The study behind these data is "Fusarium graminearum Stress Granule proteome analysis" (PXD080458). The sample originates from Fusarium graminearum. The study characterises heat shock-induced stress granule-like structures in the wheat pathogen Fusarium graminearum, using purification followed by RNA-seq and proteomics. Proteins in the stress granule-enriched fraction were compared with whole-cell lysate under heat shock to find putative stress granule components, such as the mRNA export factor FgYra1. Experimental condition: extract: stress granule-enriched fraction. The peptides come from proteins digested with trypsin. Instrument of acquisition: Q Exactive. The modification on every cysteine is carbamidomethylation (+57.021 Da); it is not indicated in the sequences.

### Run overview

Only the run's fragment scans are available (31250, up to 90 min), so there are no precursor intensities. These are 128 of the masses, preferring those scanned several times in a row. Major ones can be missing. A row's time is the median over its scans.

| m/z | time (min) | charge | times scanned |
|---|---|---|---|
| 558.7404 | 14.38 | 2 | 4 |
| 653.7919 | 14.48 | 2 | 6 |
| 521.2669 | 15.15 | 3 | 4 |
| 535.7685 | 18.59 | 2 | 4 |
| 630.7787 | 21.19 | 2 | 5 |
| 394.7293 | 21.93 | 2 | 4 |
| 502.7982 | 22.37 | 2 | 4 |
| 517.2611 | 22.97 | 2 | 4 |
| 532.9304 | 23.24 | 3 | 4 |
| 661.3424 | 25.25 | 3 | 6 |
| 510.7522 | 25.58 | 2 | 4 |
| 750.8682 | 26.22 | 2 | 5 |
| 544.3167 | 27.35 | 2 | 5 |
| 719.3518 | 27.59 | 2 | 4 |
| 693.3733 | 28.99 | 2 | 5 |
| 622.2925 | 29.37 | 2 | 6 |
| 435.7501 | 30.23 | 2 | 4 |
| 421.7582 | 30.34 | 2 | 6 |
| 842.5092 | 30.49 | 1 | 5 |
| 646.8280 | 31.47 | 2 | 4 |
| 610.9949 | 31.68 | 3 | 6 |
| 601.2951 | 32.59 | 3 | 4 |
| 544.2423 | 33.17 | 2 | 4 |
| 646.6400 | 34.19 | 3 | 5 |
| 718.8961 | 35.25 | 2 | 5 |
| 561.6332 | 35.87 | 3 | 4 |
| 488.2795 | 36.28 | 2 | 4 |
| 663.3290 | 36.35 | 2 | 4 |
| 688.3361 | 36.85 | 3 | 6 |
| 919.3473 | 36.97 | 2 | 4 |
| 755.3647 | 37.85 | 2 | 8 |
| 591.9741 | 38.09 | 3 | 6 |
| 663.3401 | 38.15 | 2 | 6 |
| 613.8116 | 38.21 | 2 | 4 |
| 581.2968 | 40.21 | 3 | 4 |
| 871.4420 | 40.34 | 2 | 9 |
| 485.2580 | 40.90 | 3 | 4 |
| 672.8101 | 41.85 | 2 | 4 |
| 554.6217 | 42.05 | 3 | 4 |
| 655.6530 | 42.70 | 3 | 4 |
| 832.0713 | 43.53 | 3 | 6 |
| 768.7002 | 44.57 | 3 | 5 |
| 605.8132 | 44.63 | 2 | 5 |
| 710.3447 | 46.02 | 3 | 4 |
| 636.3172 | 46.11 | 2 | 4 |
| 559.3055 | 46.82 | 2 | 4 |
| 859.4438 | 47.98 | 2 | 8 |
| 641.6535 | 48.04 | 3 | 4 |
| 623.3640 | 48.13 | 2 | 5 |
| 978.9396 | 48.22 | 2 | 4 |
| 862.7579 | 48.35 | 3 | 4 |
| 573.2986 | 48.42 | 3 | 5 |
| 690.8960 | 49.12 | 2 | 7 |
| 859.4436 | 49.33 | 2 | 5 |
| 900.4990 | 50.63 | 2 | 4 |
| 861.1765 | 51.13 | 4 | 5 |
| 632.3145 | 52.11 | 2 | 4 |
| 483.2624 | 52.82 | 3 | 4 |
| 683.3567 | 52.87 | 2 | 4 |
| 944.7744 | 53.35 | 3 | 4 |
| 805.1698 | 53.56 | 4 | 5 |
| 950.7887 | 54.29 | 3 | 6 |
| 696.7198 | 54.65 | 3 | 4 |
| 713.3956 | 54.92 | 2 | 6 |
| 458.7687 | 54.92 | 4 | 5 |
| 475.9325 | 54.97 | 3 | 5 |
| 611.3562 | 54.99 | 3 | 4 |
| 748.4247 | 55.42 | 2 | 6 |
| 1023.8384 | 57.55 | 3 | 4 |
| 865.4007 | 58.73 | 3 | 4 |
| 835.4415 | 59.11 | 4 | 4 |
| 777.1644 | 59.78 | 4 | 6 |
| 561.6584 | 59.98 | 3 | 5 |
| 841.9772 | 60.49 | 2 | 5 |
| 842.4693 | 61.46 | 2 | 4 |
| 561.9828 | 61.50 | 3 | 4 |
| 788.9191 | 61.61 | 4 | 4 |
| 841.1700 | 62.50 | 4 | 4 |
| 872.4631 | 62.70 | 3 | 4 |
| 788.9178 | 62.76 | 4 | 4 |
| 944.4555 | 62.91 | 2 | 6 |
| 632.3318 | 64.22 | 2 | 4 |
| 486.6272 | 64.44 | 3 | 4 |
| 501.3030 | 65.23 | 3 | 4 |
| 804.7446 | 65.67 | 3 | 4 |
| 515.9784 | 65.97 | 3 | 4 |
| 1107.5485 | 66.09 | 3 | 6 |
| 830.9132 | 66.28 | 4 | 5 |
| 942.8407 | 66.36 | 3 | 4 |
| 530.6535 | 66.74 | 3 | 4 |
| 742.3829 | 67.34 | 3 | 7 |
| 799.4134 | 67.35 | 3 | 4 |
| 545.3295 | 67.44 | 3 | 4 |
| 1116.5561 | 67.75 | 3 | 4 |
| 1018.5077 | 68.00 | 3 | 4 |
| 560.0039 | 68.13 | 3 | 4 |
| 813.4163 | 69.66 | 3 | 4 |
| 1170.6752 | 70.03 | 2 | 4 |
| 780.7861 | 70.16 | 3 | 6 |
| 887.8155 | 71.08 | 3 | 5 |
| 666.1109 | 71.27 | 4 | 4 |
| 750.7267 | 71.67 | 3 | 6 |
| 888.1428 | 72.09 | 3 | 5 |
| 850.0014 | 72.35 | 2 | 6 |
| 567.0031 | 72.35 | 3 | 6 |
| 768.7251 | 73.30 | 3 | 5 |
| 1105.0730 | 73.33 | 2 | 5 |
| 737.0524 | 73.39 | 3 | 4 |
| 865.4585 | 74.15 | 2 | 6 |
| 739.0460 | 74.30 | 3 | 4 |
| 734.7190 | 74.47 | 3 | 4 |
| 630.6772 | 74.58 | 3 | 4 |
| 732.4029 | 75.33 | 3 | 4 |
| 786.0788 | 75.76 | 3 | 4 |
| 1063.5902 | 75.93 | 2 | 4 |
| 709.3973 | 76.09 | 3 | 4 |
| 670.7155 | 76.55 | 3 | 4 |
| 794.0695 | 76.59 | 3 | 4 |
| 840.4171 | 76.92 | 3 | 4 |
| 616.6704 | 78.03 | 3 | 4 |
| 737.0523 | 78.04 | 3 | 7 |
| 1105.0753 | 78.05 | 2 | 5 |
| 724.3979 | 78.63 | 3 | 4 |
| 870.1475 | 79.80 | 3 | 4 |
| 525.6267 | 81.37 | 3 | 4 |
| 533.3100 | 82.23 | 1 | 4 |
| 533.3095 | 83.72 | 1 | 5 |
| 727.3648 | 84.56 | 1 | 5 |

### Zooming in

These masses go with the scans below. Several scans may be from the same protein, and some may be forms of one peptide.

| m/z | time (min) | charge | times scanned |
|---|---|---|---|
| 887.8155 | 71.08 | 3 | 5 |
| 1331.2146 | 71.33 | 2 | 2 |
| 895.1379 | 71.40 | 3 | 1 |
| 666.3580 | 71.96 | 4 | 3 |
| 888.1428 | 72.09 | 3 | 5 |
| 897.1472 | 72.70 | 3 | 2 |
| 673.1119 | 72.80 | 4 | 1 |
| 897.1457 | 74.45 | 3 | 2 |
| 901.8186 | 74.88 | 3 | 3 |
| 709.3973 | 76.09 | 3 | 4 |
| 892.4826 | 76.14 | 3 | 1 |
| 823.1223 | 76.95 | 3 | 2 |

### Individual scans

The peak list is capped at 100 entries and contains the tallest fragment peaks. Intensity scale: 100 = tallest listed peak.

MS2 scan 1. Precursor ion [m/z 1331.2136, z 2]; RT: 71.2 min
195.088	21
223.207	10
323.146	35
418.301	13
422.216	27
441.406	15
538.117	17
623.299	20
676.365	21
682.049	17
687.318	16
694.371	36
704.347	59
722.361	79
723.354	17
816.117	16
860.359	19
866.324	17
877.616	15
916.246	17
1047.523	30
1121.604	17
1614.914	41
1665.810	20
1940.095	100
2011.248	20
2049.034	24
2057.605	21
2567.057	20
Peptide: GHQVNSVPEVPLVIDSAVFEAAAIAK
Conf.: 60%
Alternative assignments: none found
Protein: Large ribosomal subunit protein uL4 C-terminal domain-containing protein (MDCFG202_LOCUS206396, A0A9N8NJJ1, Gibberella zeae), if the peptide is right
Annotated peaks:
195.088,b2
323.146,b3
422.216,b4
623.299,b6
694.371,y14-NH3^2
704.347,b7-H2O
722.361,b7
1047.523,b10
1614.914,y16
1940.095,y19

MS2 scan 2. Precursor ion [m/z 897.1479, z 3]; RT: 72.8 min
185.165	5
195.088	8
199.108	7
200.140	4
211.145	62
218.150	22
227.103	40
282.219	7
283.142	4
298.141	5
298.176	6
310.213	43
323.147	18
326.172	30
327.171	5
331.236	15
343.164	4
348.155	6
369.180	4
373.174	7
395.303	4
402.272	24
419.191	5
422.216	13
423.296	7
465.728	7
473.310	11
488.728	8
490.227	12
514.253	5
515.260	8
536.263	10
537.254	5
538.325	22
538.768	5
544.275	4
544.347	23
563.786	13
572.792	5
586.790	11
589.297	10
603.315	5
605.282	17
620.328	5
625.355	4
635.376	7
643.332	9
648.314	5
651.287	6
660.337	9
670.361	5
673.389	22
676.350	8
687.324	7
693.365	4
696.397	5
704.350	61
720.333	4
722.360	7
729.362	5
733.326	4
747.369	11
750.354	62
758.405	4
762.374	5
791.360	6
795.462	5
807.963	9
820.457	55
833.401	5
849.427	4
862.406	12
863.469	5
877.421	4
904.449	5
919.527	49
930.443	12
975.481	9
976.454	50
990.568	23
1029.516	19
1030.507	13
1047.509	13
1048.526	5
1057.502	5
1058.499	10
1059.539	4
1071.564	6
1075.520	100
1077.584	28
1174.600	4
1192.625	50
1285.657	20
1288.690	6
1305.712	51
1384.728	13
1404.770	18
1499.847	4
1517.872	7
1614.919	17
Peptide: GHQVNS[Formyl]VPEVPLVIDSAVFEAAAIAK
Conf.: 85%
Alternative assignments: none found
Protein: Large ribosomal subunit protein uL4 C-terminal domain-containing protein (MDCFG202_LOCUS206396, A0A9N8NJJ1, Gibberella zeae)
Annotated peaks:
195.088,b2
199.108,int. PE-CO
200.140,y2-H2O
211.145,int. PL
218.150,y2
227.103,int. PE
310.213,int. VPL
323.147,b3
326.172,int. VPE
331.236,y3
343.164,int. EAAA
348.155,int. FEA
373.174,int. DSAV
402.272,y4
419.191,int. FEAA
422.216,b4
423.296,int. PLVI
473.310,y5
488.728,b9^2
536.263,b5
538.325,int. PLVID
544.347,y6
586.790,b11^2
625.355,int. PLVIDS
635.376,int. PEVPLV
643.332,b12^2
651.287,b6
673.389,y7
722.360,a7
733.326,b7-NH3
750.354,b7
807.963,y16^2
820.457,y8
919.527,y9
976.454,b9
990.568,y10
1057.502,b10-H2O
1058.499,b10-NH3
1075.520,b10
1192.625,y12
1285.657,b12
1288.690,y13-NH3
1305.712,y13
1384.728,b13
1404.770,y14
1499.847,y15-H2O
1517.872,y15
1614.919,y16

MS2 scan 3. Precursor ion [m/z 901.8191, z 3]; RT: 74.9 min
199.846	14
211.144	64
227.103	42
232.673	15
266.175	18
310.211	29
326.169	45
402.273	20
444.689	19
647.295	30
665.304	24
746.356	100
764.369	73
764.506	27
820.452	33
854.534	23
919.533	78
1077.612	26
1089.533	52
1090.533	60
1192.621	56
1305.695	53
Peptide: [Acetyl]-GHQVNSVPEVPLVIDSAVFEAAAIAK
Conf.: 35%
Alternative assignments: none found
Protein: Large ribosomal subunit protein uL4 C-terminal domain-containing protein (MDCFG202_LOCUS206396, A0A9N8NJJ1, Gibberella zeae), if the peptide is right
Annotated peaks:
211.144,int. PL
227.103,int. PE
310.211,int. VPL
326.169,int. VPE
402.273,y4
647.295,b6-H2O
665.304,b6
746.356,b7-H2O
764.369,b7
820.452,y8
919.533,y9
1077.612,y11
1089.533,b10
1090.533,b10+i
1192.621,y12
1305.695,y13

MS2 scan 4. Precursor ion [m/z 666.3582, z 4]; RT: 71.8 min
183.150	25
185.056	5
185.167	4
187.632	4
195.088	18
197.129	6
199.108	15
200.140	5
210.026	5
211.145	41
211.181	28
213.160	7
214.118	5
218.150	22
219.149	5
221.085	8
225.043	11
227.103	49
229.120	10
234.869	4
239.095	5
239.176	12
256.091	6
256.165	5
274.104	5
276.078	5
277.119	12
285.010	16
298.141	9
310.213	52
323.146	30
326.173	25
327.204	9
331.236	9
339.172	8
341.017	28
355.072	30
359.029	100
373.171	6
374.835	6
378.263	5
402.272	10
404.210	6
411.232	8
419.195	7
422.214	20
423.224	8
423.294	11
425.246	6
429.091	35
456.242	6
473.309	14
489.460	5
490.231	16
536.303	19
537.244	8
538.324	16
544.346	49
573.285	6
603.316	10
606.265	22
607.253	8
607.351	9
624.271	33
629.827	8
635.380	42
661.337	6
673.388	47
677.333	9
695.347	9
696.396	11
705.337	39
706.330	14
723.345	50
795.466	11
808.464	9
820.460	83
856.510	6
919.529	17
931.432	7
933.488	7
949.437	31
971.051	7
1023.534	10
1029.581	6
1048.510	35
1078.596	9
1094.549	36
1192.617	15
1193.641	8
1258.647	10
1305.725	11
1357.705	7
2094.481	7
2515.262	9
Compared with scan 2, the neutral mass is about 27.02 Da lighter. The peaks in common include that scan's y3, y4, y5, y6, y7, y8, y9 and y12. Moved by the same mass, divided by the ion's charge: scan 2's b6 to 624.271, b7 to 723.345, b9 to 949.437, b10 to 1048.510, b11^2 to 573.285.
Peptide: GHQVN[Deamidated]SVPEVPLVIDSAVFEAAAIAK
Conf.: 98%
Alternative assignments: none found
Protein: Large ribosomal subunit protein uL4 C-terminal domain-containing protein (MDCFG202_LOCUS206396, A0A9N8NJJ1, Gibberella zeae)
Annotated peaks:
195.088,b2
200.140,y2-H2O
214.118,int. AAA
218.150,y2
256.091,int. DSA-H2O
256.165,int. AAI
274.104,int. DSA
310.213,int. VPL
323.146,b3
326.173,int. VPE
327.204,int. AAAI
331.236,y3
373.171,int. DSAV
402.272,y4
404.210,b4-H2O
419.195,int. FEAA
422.214,b4
423.224,int. PEVP
473.309,y5
537.244,b5
538.324,int. PLVID
544.346,y6
573.285,b11^2
606.265,b6-H2O
607.253,b6-NH3
624.271,b6
629.827,b12^2
635.380,int. PEVPLV
673.388,y7
695.347,a7
705.337,b7-H2O
723.345,b7
820.460,y8
919.529,y9
931.432,b9-H2O
949.437,b9
1048.510,b10
1192.617,y12
1258.647,b12
1357.705,b13

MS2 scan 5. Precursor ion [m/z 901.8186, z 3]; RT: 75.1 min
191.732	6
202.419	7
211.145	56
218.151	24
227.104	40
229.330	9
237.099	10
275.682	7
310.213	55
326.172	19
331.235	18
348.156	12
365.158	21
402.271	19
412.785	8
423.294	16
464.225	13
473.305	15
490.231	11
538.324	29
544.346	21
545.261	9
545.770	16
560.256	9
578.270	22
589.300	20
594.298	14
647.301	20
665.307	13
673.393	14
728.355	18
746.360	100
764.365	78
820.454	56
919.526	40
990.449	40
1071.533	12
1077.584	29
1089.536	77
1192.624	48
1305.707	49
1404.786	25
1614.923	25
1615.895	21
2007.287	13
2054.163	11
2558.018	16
Against scan 2, this peptide measures about 14.01 Da heavier. Recurring here: that scan's y6, y7, y8, y9, y12, y13, y14 and y16. Shifted by that mass: that scan's b6 to 665.307, b7 to 764.365, b10 to 1089.536.
Peptide: [Acetyl]-GHQVNSVPEVPLVIDSAVFEAAAIAK
Conf.: 90%
Alternative assignments: none found
Protein: Large ribosomal subunit protein uL4 C-terminal domain-containing protein (MDCFG202_LOCUS206396, A0A9N8NJJ1, Gibberella zeae)
Annotated peaks:
211.145,int. PL
218.151,y2
227.104,int. PE
237.099,b2
310.213,int. VPL
326.172,int. VPE
331.235,y3
348.156,int. FEA
365.158,b3
402.271,y4
423.294,int. PLVI
464.225,b4
473.305,y5
538.324,int. PLVID
544.346,y6
560.256,b5-H2O
578.270,b5
665.307,b6
673.393,y7
746.360,b7-H2O
764.365,b7
820.454,y8
919.526,y9
1071.533,b10-H2O
1077.584,y11
1089.536,b10
1192.624,y12
1305.707,y13
1404.786,y14
1614.923,y16

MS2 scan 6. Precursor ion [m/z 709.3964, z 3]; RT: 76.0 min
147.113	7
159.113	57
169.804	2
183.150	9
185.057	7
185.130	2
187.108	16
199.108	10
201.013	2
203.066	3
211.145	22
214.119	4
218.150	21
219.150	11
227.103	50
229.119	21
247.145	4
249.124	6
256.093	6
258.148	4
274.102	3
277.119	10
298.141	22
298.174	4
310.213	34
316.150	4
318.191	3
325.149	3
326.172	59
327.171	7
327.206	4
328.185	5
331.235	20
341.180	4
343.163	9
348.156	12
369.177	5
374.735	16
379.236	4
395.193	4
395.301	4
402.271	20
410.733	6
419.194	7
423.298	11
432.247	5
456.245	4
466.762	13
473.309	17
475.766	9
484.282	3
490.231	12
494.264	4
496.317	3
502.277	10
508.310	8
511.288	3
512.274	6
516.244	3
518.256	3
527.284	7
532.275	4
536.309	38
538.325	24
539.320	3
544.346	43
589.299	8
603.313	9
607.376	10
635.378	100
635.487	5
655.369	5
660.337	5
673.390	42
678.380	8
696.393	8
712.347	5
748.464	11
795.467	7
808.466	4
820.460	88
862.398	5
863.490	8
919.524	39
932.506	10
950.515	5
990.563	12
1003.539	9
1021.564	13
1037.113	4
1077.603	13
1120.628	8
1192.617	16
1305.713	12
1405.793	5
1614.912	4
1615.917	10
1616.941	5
Compared with scan 4, this peptide measures about 536.24 Da lighter. The peaks in common include scan 4's y3, y4, y5, y6, y7, y8, y9 and y12. Moved by the same mass: scan 4's b7 to 187.108 (b2 here), b10 to 512.274 (b5 here).
Peptide: SVPEVPLVIDSAVFEAAAIAK
Conf.: 95%
Alternative assignments: none found
Protein: Large ribosomal subunit protein uL4 C-terminal domain-containing protein (MDCFG202_LOCUS206396, A0A9N8NJJ1, Gibberella zeae)
Annotated peaks:
147.113,y1
159.113,a2
187.108,b2
214.119,int. AAA
218.150,y2
256.093,int. DSA-H2O
274.102,int. DSA
298.141,int. IDS-H2O
310.213,int. VPL
316.150,int. IDS
326.172,int. VPE
327.206,int. AAAI
328.185,int. VID
331.235,y3
343.163,int. EAAA
348.156,int. FEA
395.193,b4-H2O
402.271,y4
410.733,y8^2
419.194,int. FEAA
423.298,int. PLVI
473.309,y5
494.264,b5-H2O
512.274,b5
536.309,int. PEVPL
538.325,int. PLVID
544.346,y6
635.378,int. PEVPLV
673.390,y7
820.460,y8
919.524,y9
990.563,y10
1077.603,y11
1192.617,y12
1305.713,y13
1614.912,y16

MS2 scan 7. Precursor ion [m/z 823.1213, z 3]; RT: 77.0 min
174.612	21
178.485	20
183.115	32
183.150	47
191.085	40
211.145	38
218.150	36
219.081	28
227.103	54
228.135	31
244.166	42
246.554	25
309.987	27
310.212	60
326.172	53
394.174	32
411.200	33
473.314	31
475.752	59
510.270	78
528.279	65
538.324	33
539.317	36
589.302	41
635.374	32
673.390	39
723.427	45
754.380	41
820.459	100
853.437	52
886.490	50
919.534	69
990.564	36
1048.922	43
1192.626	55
Relative to scan 6, the neutral mass is about 341.17 Da heavier. Recurring here: that scan's y2, y5, y7, y8, y9, y10 and y12. Moved by the same mass: scan 6's b2 to 528.279 (b5 here), b5 to 853.437 (b8 here).
Peptide: QVNSVPEVPLVIDSAVFEAAAIAK
Conf.: 90%
Alternative assignments: none found
Protein: Large ribosomal subunit protein uL4 C-terminal domain-containing protein (MDCFG202_LOCUS206396, A0A9N8NJJ1, Gibberella zeae)
Annotated peaks:
183.150,int. PL-CO
211.145,int. PL
218.150,y2
227.103,int. PE
228.135,b2
310.212,int. VPL
326.172,int. VPE
411.200,b4-H2O
473.314,y5
510.270,b5-H2O
528.279,b5
538.324,int. PLVID
635.374,int. PEVPLV
673.390,y7
754.380,b7
820.459,y8
853.437,b8
919.534,y9
990.564,y10
1192.626,y12

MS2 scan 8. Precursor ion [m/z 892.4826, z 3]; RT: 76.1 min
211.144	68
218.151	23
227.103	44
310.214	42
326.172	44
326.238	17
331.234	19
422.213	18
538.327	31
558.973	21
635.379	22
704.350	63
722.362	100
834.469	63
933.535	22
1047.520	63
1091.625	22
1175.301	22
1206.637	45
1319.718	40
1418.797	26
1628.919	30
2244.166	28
Peptide: GHQVNSVPEVPLVIDSAVFE[Methyl]AAAIAK
Conf.: 35%
Alternative assignments: none found
Protein: Large ribosomal subunit protein uL4 C-terminal domain-containing protein (MDCFG202_LOCUS206396, A0A9N8NJJ1, Gibberella zeae), if the peptide is right
Annotated peaks:
211.144,int. PL
218.151,y2
227.103,int. PE
310.214,int. VPL
326.172,int. VPE
331.234,y3
422.213,b4
538.327,int. PLVID
635.379,int. PEVPLV
704.350,b7-H2O
722.362,b7
834.469,y8
933.535,y9
1047.520,b10
1091.625,y11
1206.637,y12
1319.718,y13
1418.797,y14
1628.919,y16

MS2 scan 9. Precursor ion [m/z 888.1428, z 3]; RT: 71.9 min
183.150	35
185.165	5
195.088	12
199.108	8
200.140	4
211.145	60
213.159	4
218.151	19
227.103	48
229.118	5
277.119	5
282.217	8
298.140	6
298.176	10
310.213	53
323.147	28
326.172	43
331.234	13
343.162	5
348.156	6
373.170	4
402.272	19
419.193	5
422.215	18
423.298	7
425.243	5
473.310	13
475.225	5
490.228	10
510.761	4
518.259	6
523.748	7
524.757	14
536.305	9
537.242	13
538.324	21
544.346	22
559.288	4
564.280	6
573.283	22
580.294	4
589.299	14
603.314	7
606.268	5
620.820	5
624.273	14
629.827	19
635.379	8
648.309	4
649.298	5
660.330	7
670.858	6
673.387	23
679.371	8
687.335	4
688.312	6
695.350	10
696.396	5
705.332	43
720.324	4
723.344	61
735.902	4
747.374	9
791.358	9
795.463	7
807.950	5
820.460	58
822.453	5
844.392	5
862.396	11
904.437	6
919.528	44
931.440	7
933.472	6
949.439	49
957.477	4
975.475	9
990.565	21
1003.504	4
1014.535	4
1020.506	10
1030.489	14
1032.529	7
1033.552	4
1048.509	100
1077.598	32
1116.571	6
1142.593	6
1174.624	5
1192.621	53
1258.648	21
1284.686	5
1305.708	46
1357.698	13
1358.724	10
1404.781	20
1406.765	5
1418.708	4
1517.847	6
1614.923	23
The same neutral mass as scan 4, in a different charge state and at about the same time. The peaks in common include scan 4's y3, y4, y5, y6, y7, y8, y9 and y12.
Peptide: GHQVN[Deamidated]SVPEVPLVIDSAVFEAAAIAK
Conf.: 99%
Alternative assignments: none found
Protein: Large ribosomal subunit protein uL4 C-terminal domain-containing protein (MDCFG202_LOCUS206396, A0A9N8NJJ1, Gibberella zeae)
Annotated peaks:
183.150,int. PL-CO
185.165,int. LV-CO
195.088,b2
199.108,int. PE-CO
200.140,y2-H2O
211.145,int. PL
213.159,int. LV
218.151,y2
227.103,int. PE
229.118,int. EV
277.119,int. FE
310.213,int. VPL
323.147,b3
326.172,int. VPE
331.234,y3
343.162,int. QVN[Deamidated]
348.156,int. FEA
373.170,int. DSAV
402.272,y4
419.193,int. FEAA
422.215,b4
423.298,int. PLVI
425.243,int. VPEV
473.310,y5
475.225,b9^2
524.757,b10^2
537.242,b5
538.324,int. PLVID
544.346,y6
564.280,b11-H2O^2
573.283,b11^2
606.268,b6-H2O
620.820,b12-H2O^2
624.273,b6
629.827,b12^2
635.379,int. PEVPLV
673.387,y7
695.350,a7
705.332,b7-H2O
723.344,b7
735.902,b14^2
820.460,y8
919.528,y9
931.440,b9-H2O
949.439,b9
990.565,y10
1020.506,a10
1030.489,b10-H2O
1048.509,b10
1077.598,y11
1174.624,y12-H2O
1192.621,y12
1258.648,b12
1305.708,y13
1404.781,y14
1517.847,y15
1614.923,y16

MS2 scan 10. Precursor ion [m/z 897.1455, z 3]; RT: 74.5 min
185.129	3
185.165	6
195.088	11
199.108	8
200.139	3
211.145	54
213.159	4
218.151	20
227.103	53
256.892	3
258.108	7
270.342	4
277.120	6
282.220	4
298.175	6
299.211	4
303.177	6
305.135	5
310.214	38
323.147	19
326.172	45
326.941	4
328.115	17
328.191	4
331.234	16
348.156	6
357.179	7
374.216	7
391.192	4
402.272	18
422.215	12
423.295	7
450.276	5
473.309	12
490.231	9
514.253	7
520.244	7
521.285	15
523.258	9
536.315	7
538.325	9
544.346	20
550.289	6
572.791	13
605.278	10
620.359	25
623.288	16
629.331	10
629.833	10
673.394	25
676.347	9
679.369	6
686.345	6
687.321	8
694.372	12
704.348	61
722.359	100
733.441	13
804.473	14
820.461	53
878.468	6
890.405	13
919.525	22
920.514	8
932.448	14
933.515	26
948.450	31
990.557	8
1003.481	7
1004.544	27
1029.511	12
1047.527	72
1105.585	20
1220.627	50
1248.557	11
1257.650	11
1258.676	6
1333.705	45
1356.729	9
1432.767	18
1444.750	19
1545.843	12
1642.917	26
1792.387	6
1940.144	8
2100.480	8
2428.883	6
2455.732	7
Same precursor as scan 2, but 2 min later. A modification may sit on another residue here, which would move the fragments between the two sites. Shared peaks include scan 2's y3, y4, y5, y6, y7, y8, y9 and y10.
Peptide: GHQVNSVPEVPLVIDS[Formyl]AVFEAAAIAK
Conf.: 90%
Alternative assignments: none found
Protein: Large ribosomal subunit protein uL4 C-terminal domain-containing protein (MDCFG202_LOCUS206396, A0A9N8NJJ1, Gibberella zeae)
Annotated peaks:
185.129,int. AI
185.165,int. LV-CO
195.088,b2
199.108,int. PE-CO
200.139,y2-H2O
211.145,int. PL
213.159,int. LV
218.151,y2
227.103,int. PE
277.120,int. FE
305.135,b3-H2O
310.214,int. VPL
323.147,b3
326.172,int. VPE
328.191,y7-H2O^2
331.234,y3
348.156,int. FEA
402.272,y4
422.215,b4
423.295,int. PLVI
473.309,y5
538.325,int. PLVID
544.346,y6
572.791,b11^2
605.278,b6-H2O
623.288,b6
629.331,b12^2
629.833,b12^2+i
673.394,y7
704.348,b7-H2O
722.359,b7
820.461,y8
919.525,y9
948.450,b9
990.557,y10
1029.511,b10-H2O
1047.527,b10
1105.585,y11
1220.627,y12
1257.650,b12
1333.705,y13
1356.729,b13
1432.767,y14
1545.843,y15
1642.917,y16

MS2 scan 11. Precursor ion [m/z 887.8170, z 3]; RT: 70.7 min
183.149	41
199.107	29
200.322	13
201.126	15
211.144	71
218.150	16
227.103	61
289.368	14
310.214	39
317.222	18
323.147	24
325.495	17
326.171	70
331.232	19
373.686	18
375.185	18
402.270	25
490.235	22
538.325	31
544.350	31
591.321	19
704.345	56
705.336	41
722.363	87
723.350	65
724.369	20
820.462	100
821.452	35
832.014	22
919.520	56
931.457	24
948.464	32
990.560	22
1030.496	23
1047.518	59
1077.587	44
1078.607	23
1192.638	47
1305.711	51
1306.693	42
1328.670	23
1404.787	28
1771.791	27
Against scan 4, the neutral mass is about 0.97 Da lighter. Shared peaks include scan 4's b3, y2, y3, y4, y6, y8, y9 and y12. Shifted by that mass: that scan's b7 to 722.363, b9 to 948.464, b10 to 1047.518.
Peptide: GHQVNSVPEVPLVIDSAVFEAAAIAK
Conf.: 99%
Alternative assignments: none found
Protein: Large ribosomal subunit protein uL4 C-terminal domain-containing protein (MDCFG202_LOCUS206396, A0A9N8NJJ1, Gibberella zeae)
Annotated peaks:
183.149,int. PL-CO
199.107,int. PE-CO
201.126,y2-NH3
211.144,int. PL
218.150,y2
227.103,int. PE
310.214,int. VPL
323.147,b3
326.171,int. VPE
331.232,y3
402.270,y4
538.325,int. PLVID
544.350,y6
704.345,b7-H2O
705.336,b7-NH3
722.363,b7
820.462,y8
919.520,y9
948.464,b9
990.560,y10
1030.496,b10-NH3
1047.518,b10
1077.587,y11
1192.638,y12
1305.711,y13
1404.787,y14

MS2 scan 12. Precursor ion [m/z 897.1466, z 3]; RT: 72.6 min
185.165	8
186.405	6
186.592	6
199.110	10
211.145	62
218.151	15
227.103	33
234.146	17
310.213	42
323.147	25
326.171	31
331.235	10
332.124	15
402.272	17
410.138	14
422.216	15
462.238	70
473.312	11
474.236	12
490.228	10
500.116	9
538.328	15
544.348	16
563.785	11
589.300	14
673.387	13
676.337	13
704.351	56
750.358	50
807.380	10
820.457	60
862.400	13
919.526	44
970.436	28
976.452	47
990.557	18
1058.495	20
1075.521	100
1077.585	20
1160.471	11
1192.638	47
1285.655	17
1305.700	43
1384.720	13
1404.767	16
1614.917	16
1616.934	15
Same precursor as scan 10, but 2 min earlier. A modification may sit on another residue here, which would move the fragments between the two sites. Recurring here: scan 10's y3, y4, y5, y6, y7, y8, y9 and y10.
Peptide: GHQVNS[Formyl]VPEVPLVIDSAVFEAAAIAK
Conf.: 85%
Alternative assignments: none found
Protein: Large ribosomal subunit protein uL4 C-terminal domain-containing protein (MDCFG202_LOCUS206396, A0A9N8NJJ1, Gibberella zeae)
Annotated peaks:
199.110,int. PE-CO
211.145,int. PL
218.151,y2
227.103,int. PE
310.213,int. VPL
323.147,b3
326.171,int. VPE
331.235,y3
402.272,y4
422.216,b4
473.312,y5
538.328,int. PLVID
544.348,y6
673.387,y7
750.358,b7
820.457,y8
919.526,y9
976.452,b9
990.557,y10
1058.495,b10-NH3
1075.521,b10
1077.585,y11
1192.638,y12
1285.655,b12
1305.700,y13
1384.720,b13
1404.767,y14
1614.917,y16

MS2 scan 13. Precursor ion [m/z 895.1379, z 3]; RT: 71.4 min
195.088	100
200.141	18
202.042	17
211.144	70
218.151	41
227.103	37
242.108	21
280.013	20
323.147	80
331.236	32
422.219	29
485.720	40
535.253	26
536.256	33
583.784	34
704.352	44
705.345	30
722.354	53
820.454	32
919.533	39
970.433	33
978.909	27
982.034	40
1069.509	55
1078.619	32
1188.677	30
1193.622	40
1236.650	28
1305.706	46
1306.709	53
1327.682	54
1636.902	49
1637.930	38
Against scan 11, the neutral mass is about 21.96 Da heavier. The peaks in common include scan 11's b3, b7, y2, y3, y8, y9 and y13. Shifted by that mass: that scan's b9 to 970.433.
Peptide: GHQVNSVPEVPLVIDSAVFEAAAIAK + a sodium ion in place of a proton (+21.982 Da) (site open)
Conf.: 90%
Alternative assignments: none found
Protein: Large ribosomal subunit protein uL4 C-terminal domain-containing protein (MDCFG202_LOCUS206396, A0A9N8NJJ1, Gibberella zeae)
Annotated peaks:
195.088,b2
200.141,y2-H2O
211.144,int. PL
218.151,y2
323.147,b3
331.236,y3
422.219,b4
485.720,b9^2
535.253,b10^2
536.256,b5
583.784,b11^2
704.352,b7-H2O
705.345,b7-NH3
722.354,b7
820.454,y8
919.533,y9
970.433,b9
1069.509,b10
1236.650,y24-NH3^2
1305.706,y13
1306.709,y13+i

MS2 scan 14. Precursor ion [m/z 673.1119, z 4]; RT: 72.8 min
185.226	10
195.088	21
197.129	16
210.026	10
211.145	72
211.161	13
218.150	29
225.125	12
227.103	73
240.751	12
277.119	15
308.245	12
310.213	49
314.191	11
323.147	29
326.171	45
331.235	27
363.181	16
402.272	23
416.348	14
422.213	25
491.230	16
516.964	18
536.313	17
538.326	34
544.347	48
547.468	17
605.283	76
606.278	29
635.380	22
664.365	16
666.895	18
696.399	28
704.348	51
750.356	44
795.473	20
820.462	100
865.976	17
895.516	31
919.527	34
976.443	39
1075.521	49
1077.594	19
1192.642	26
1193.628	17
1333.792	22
Same neutral mass as scan 12, in a different charge state and at about the same time. The peaks in common include that scan's b10, y2, y3, y4, y6, y8, y9 and y11.
Peptide: GHQVNS[Formyl]VPEVPLVIDSAVFEAAAIAK
Conf.: 65%
Alternative assignments: none found
Protein: Large ribosomal subunit protein uL4 C-terminal domain-containing protein (MDCFG202_LOCUS206396, A0A9N8NJJ1, Gibberella zeae), if the peptide is right
Annotated peaks:
195.088,b2
218.150,y2
310.213,int. VPL
323.147,b3
326.171,int. VPE
331.235,y3
402.272,y4
422.213,b4
536.313,int. PEVPL
538.326,int. PLVID
544.347,y6
635.380,int. PEVPLV
750.356,b7
820.462,y8
919.527,y9
976.443,b9
1075.521,b10
1077.594,y11

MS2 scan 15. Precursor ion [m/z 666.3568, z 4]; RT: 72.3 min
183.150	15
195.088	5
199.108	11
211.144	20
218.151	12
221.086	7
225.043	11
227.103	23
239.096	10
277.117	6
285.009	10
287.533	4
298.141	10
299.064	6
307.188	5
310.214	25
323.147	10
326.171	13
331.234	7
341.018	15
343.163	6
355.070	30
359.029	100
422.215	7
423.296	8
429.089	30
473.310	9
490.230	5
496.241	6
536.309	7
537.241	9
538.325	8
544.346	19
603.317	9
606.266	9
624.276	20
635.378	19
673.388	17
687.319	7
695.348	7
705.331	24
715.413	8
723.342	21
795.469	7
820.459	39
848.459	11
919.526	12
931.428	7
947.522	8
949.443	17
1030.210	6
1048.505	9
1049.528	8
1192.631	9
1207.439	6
The same precursor as scan 4. Recurring here: that scan's y2, y3, y5, y6, y7, y8, y9 and y12.
Peptide: GHQVN[Deamidated]SVPEVPLVIDSAVFEAAAIAK
Conf.: 98%
Alternative assignments: none found
Protein: Large ribosomal subunit protein uL4 C-terminal domain-containing protein (MDCFG202_LOCUS206396, A0A9N8NJJ1, Gibberella zeae)
Annotated peaks:
195.088,b2
218.151,y2
310.214,int. VPL
323.147,b3
326.171,int. VPE
331.234,y3
343.163,int. QVN[Deamidated]
422.215,b4
423.296,int. PLVI
473.310,y5
536.309,int. PEVPL
537.241,b5
538.325,int. PLVID
544.346,y6
606.266,b6-H2O
624.276,b6
635.378,int. PEVPLV
673.388,y7
695.348,a7
705.331,b7-H2O
723.342,b7
820.459,y8
919.526,y9
931.428,b9-H2O
949.443,b9
1048.505,b10
1192.631,y12

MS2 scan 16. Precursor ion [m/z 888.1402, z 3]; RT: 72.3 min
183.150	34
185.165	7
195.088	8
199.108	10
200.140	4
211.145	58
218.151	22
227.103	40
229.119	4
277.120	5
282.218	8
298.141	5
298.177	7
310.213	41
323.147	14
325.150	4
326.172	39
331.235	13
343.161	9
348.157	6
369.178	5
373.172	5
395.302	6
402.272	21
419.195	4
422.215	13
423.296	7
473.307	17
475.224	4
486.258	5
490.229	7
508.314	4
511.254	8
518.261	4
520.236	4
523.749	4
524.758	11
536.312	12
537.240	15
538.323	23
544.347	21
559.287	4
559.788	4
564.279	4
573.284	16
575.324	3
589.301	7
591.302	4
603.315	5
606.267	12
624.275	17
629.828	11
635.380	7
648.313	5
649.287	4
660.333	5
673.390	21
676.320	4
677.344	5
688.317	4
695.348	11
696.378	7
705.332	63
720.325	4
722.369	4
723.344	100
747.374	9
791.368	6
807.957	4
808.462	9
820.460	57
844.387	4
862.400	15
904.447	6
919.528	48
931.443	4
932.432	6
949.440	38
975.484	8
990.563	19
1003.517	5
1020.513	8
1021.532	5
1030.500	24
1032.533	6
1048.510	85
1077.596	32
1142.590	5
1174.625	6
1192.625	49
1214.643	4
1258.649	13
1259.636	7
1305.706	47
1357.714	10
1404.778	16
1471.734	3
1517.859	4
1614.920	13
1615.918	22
The same neutral mass as scan 15, at another charge and at about the same time. Recurring here: that scan's y2, y3, y5, y6, y7, y8, y9 and y12.
Peptide: GHQVN[Deamidated]SVPEVPLVIDSAVFEAAAIAK
Conf.: 99%
Alternative assignments: none found
Protein: Large ribosomal subunit protein uL4 C-terminal domain-containing protein (MDCFG202_LOCUS206396, A0A9N8NJJ1, Gibberella zeae)
Annotated peaks:
183.150,int. PL-CO
195.088,b2
199.108,int. PE-CO
200.140,y2-H2O
211.145,int. PL
218.151,y2
227.103,int. PE
229.119,int. EV
277.120,int. FE
310.213,int. VPL
323.147,b3
326.172,int. VPE
331.235,y3
343.161,int. QVN[Deamidated]
348.157,int. FEA
373.172,int. DSAV
402.272,y4
419.195,int. FEAA
422.215,b4
423.296,int. PLVI
473.307,y5
475.224,b9^2
524.758,b10^2
536.312,int. PEVPL
537.240,b5
538.323,int. PLVID
544.347,y6
564.279,b11-H2O^2
573.284,b11^2
606.267,b6-H2O
624.275,b6
629.828,b12^2
635.380,int. PEVPLV
673.390,y7
695.348,a7
705.332,b7-H2O
723.344,b7
807.957,y16^2
820.460,y8
919.528,y9
949.440,b9
990.563,y10
1020.513,a10
1030.500,b10-H2O
1048.510,b10
1077.596,y11
1192.625,y12
1258.649,b12
1305.706,y13
1357.714,b13
1404.778,y14
1517.859,y15
1614.920,y16
1615.918,y16+i

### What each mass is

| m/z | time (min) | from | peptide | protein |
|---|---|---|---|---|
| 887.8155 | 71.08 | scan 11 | GHQVNSVPEVPLVIDSAVFEAAAIAK | Large ribosomal subunit protein uL4 C-terminal domain-containing protein (A0A9N8NJJ1) |
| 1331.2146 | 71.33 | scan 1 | GHQVNSVPEVPLVIDSAVFEAAAIAK (uncertain) | Large ribosomal subunit protein uL4 C-terminal domain-containing protein (A0A9N8NJJ1), if the peptide is right |
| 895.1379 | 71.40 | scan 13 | GHQVNSVPEVPLVIDSAVFEAAAIAK with a sodium ion in place of a proton (+21.982 Da); the site is not settled | Large ribosomal subunit protein uL4 C-terminal domain-containing protein (A0A9N8NJJ1) |
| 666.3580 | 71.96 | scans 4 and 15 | GHQVN[Deamidated]SVPEVPLVIDSAVFEAAAIAK | Large ribosomal subunit protein uL4 C-terminal domain-containing protein (A0A9N8NJJ1) |
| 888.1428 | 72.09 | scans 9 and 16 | GHQVN[Deamidated]SVPEVPLVIDSAVFEAAAIAK | Large ribosomal subunit protein uL4 C-terminal domain-containing protein (A0A9N8NJJ1) |
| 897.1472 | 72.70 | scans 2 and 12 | GHQVNS[Formyl]VPEVPLVIDSAVFEAAAIAK | Large ribosomal subunit protein uL4 C-terminal domain-containing protein (A0A9N8NJJ1) |
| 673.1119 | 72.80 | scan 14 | GHQVNS[Formyl]VPEVPLVIDSAVFEAAAIAK (uncertain) | Large ribosomal subunit protein uL4 C-terminal domain-containing protein (A0A9N8NJJ1), if the peptide is right |
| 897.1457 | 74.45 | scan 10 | GHQVNSVPEVPLVIDS[Formyl]AVFEAAAIAK | Large ribosomal subunit protein uL4 C-terminal domain-containing protein (A0A9N8NJJ1) |
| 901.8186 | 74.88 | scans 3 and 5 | [Acetyl]-GHQVNSVPEVPLVIDSAVFEAAAIAK | Large ribosomal subunit protein uL4 C-terminal domain-containing protein (A0A9N8NJJ1) |
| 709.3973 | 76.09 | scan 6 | SVPEVPLVIDSAVFEAAAIAK | Large ribosomal subunit protein uL4 C-terminal domain-containing protein (A0A9N8NJJ1) |
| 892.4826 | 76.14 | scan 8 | GHQVNSVPEVPLVIDSAVFE[Methyl]AAAIAK (only a guess) | Large ribosomal subunit protein uL4 C-terminal domain-containing protein (A0A9N8NJJ1), if the peptide is right |
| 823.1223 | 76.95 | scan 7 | QVNSVPEVPLVIDSAVFEAAAIAK | Large ribosomal subunit protein uL4 C-terminal domain-containing protein (A0A9N8NJJ1) |

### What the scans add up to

- Scans 2, 4, 5, 6, 7, 9, 10, 11, 12, 13, 15 and 16: 3 peptides of Large ribosomal subunit protein uL4 C-terminal domain-containing protein (MDCFG202_LOCUS206396, A0A9N8NJJ1, Gibberella zeae). These scans cover residues 1222-1247 of its 1434 residues. Scans 1, 3, 8 and 14 may belong here too.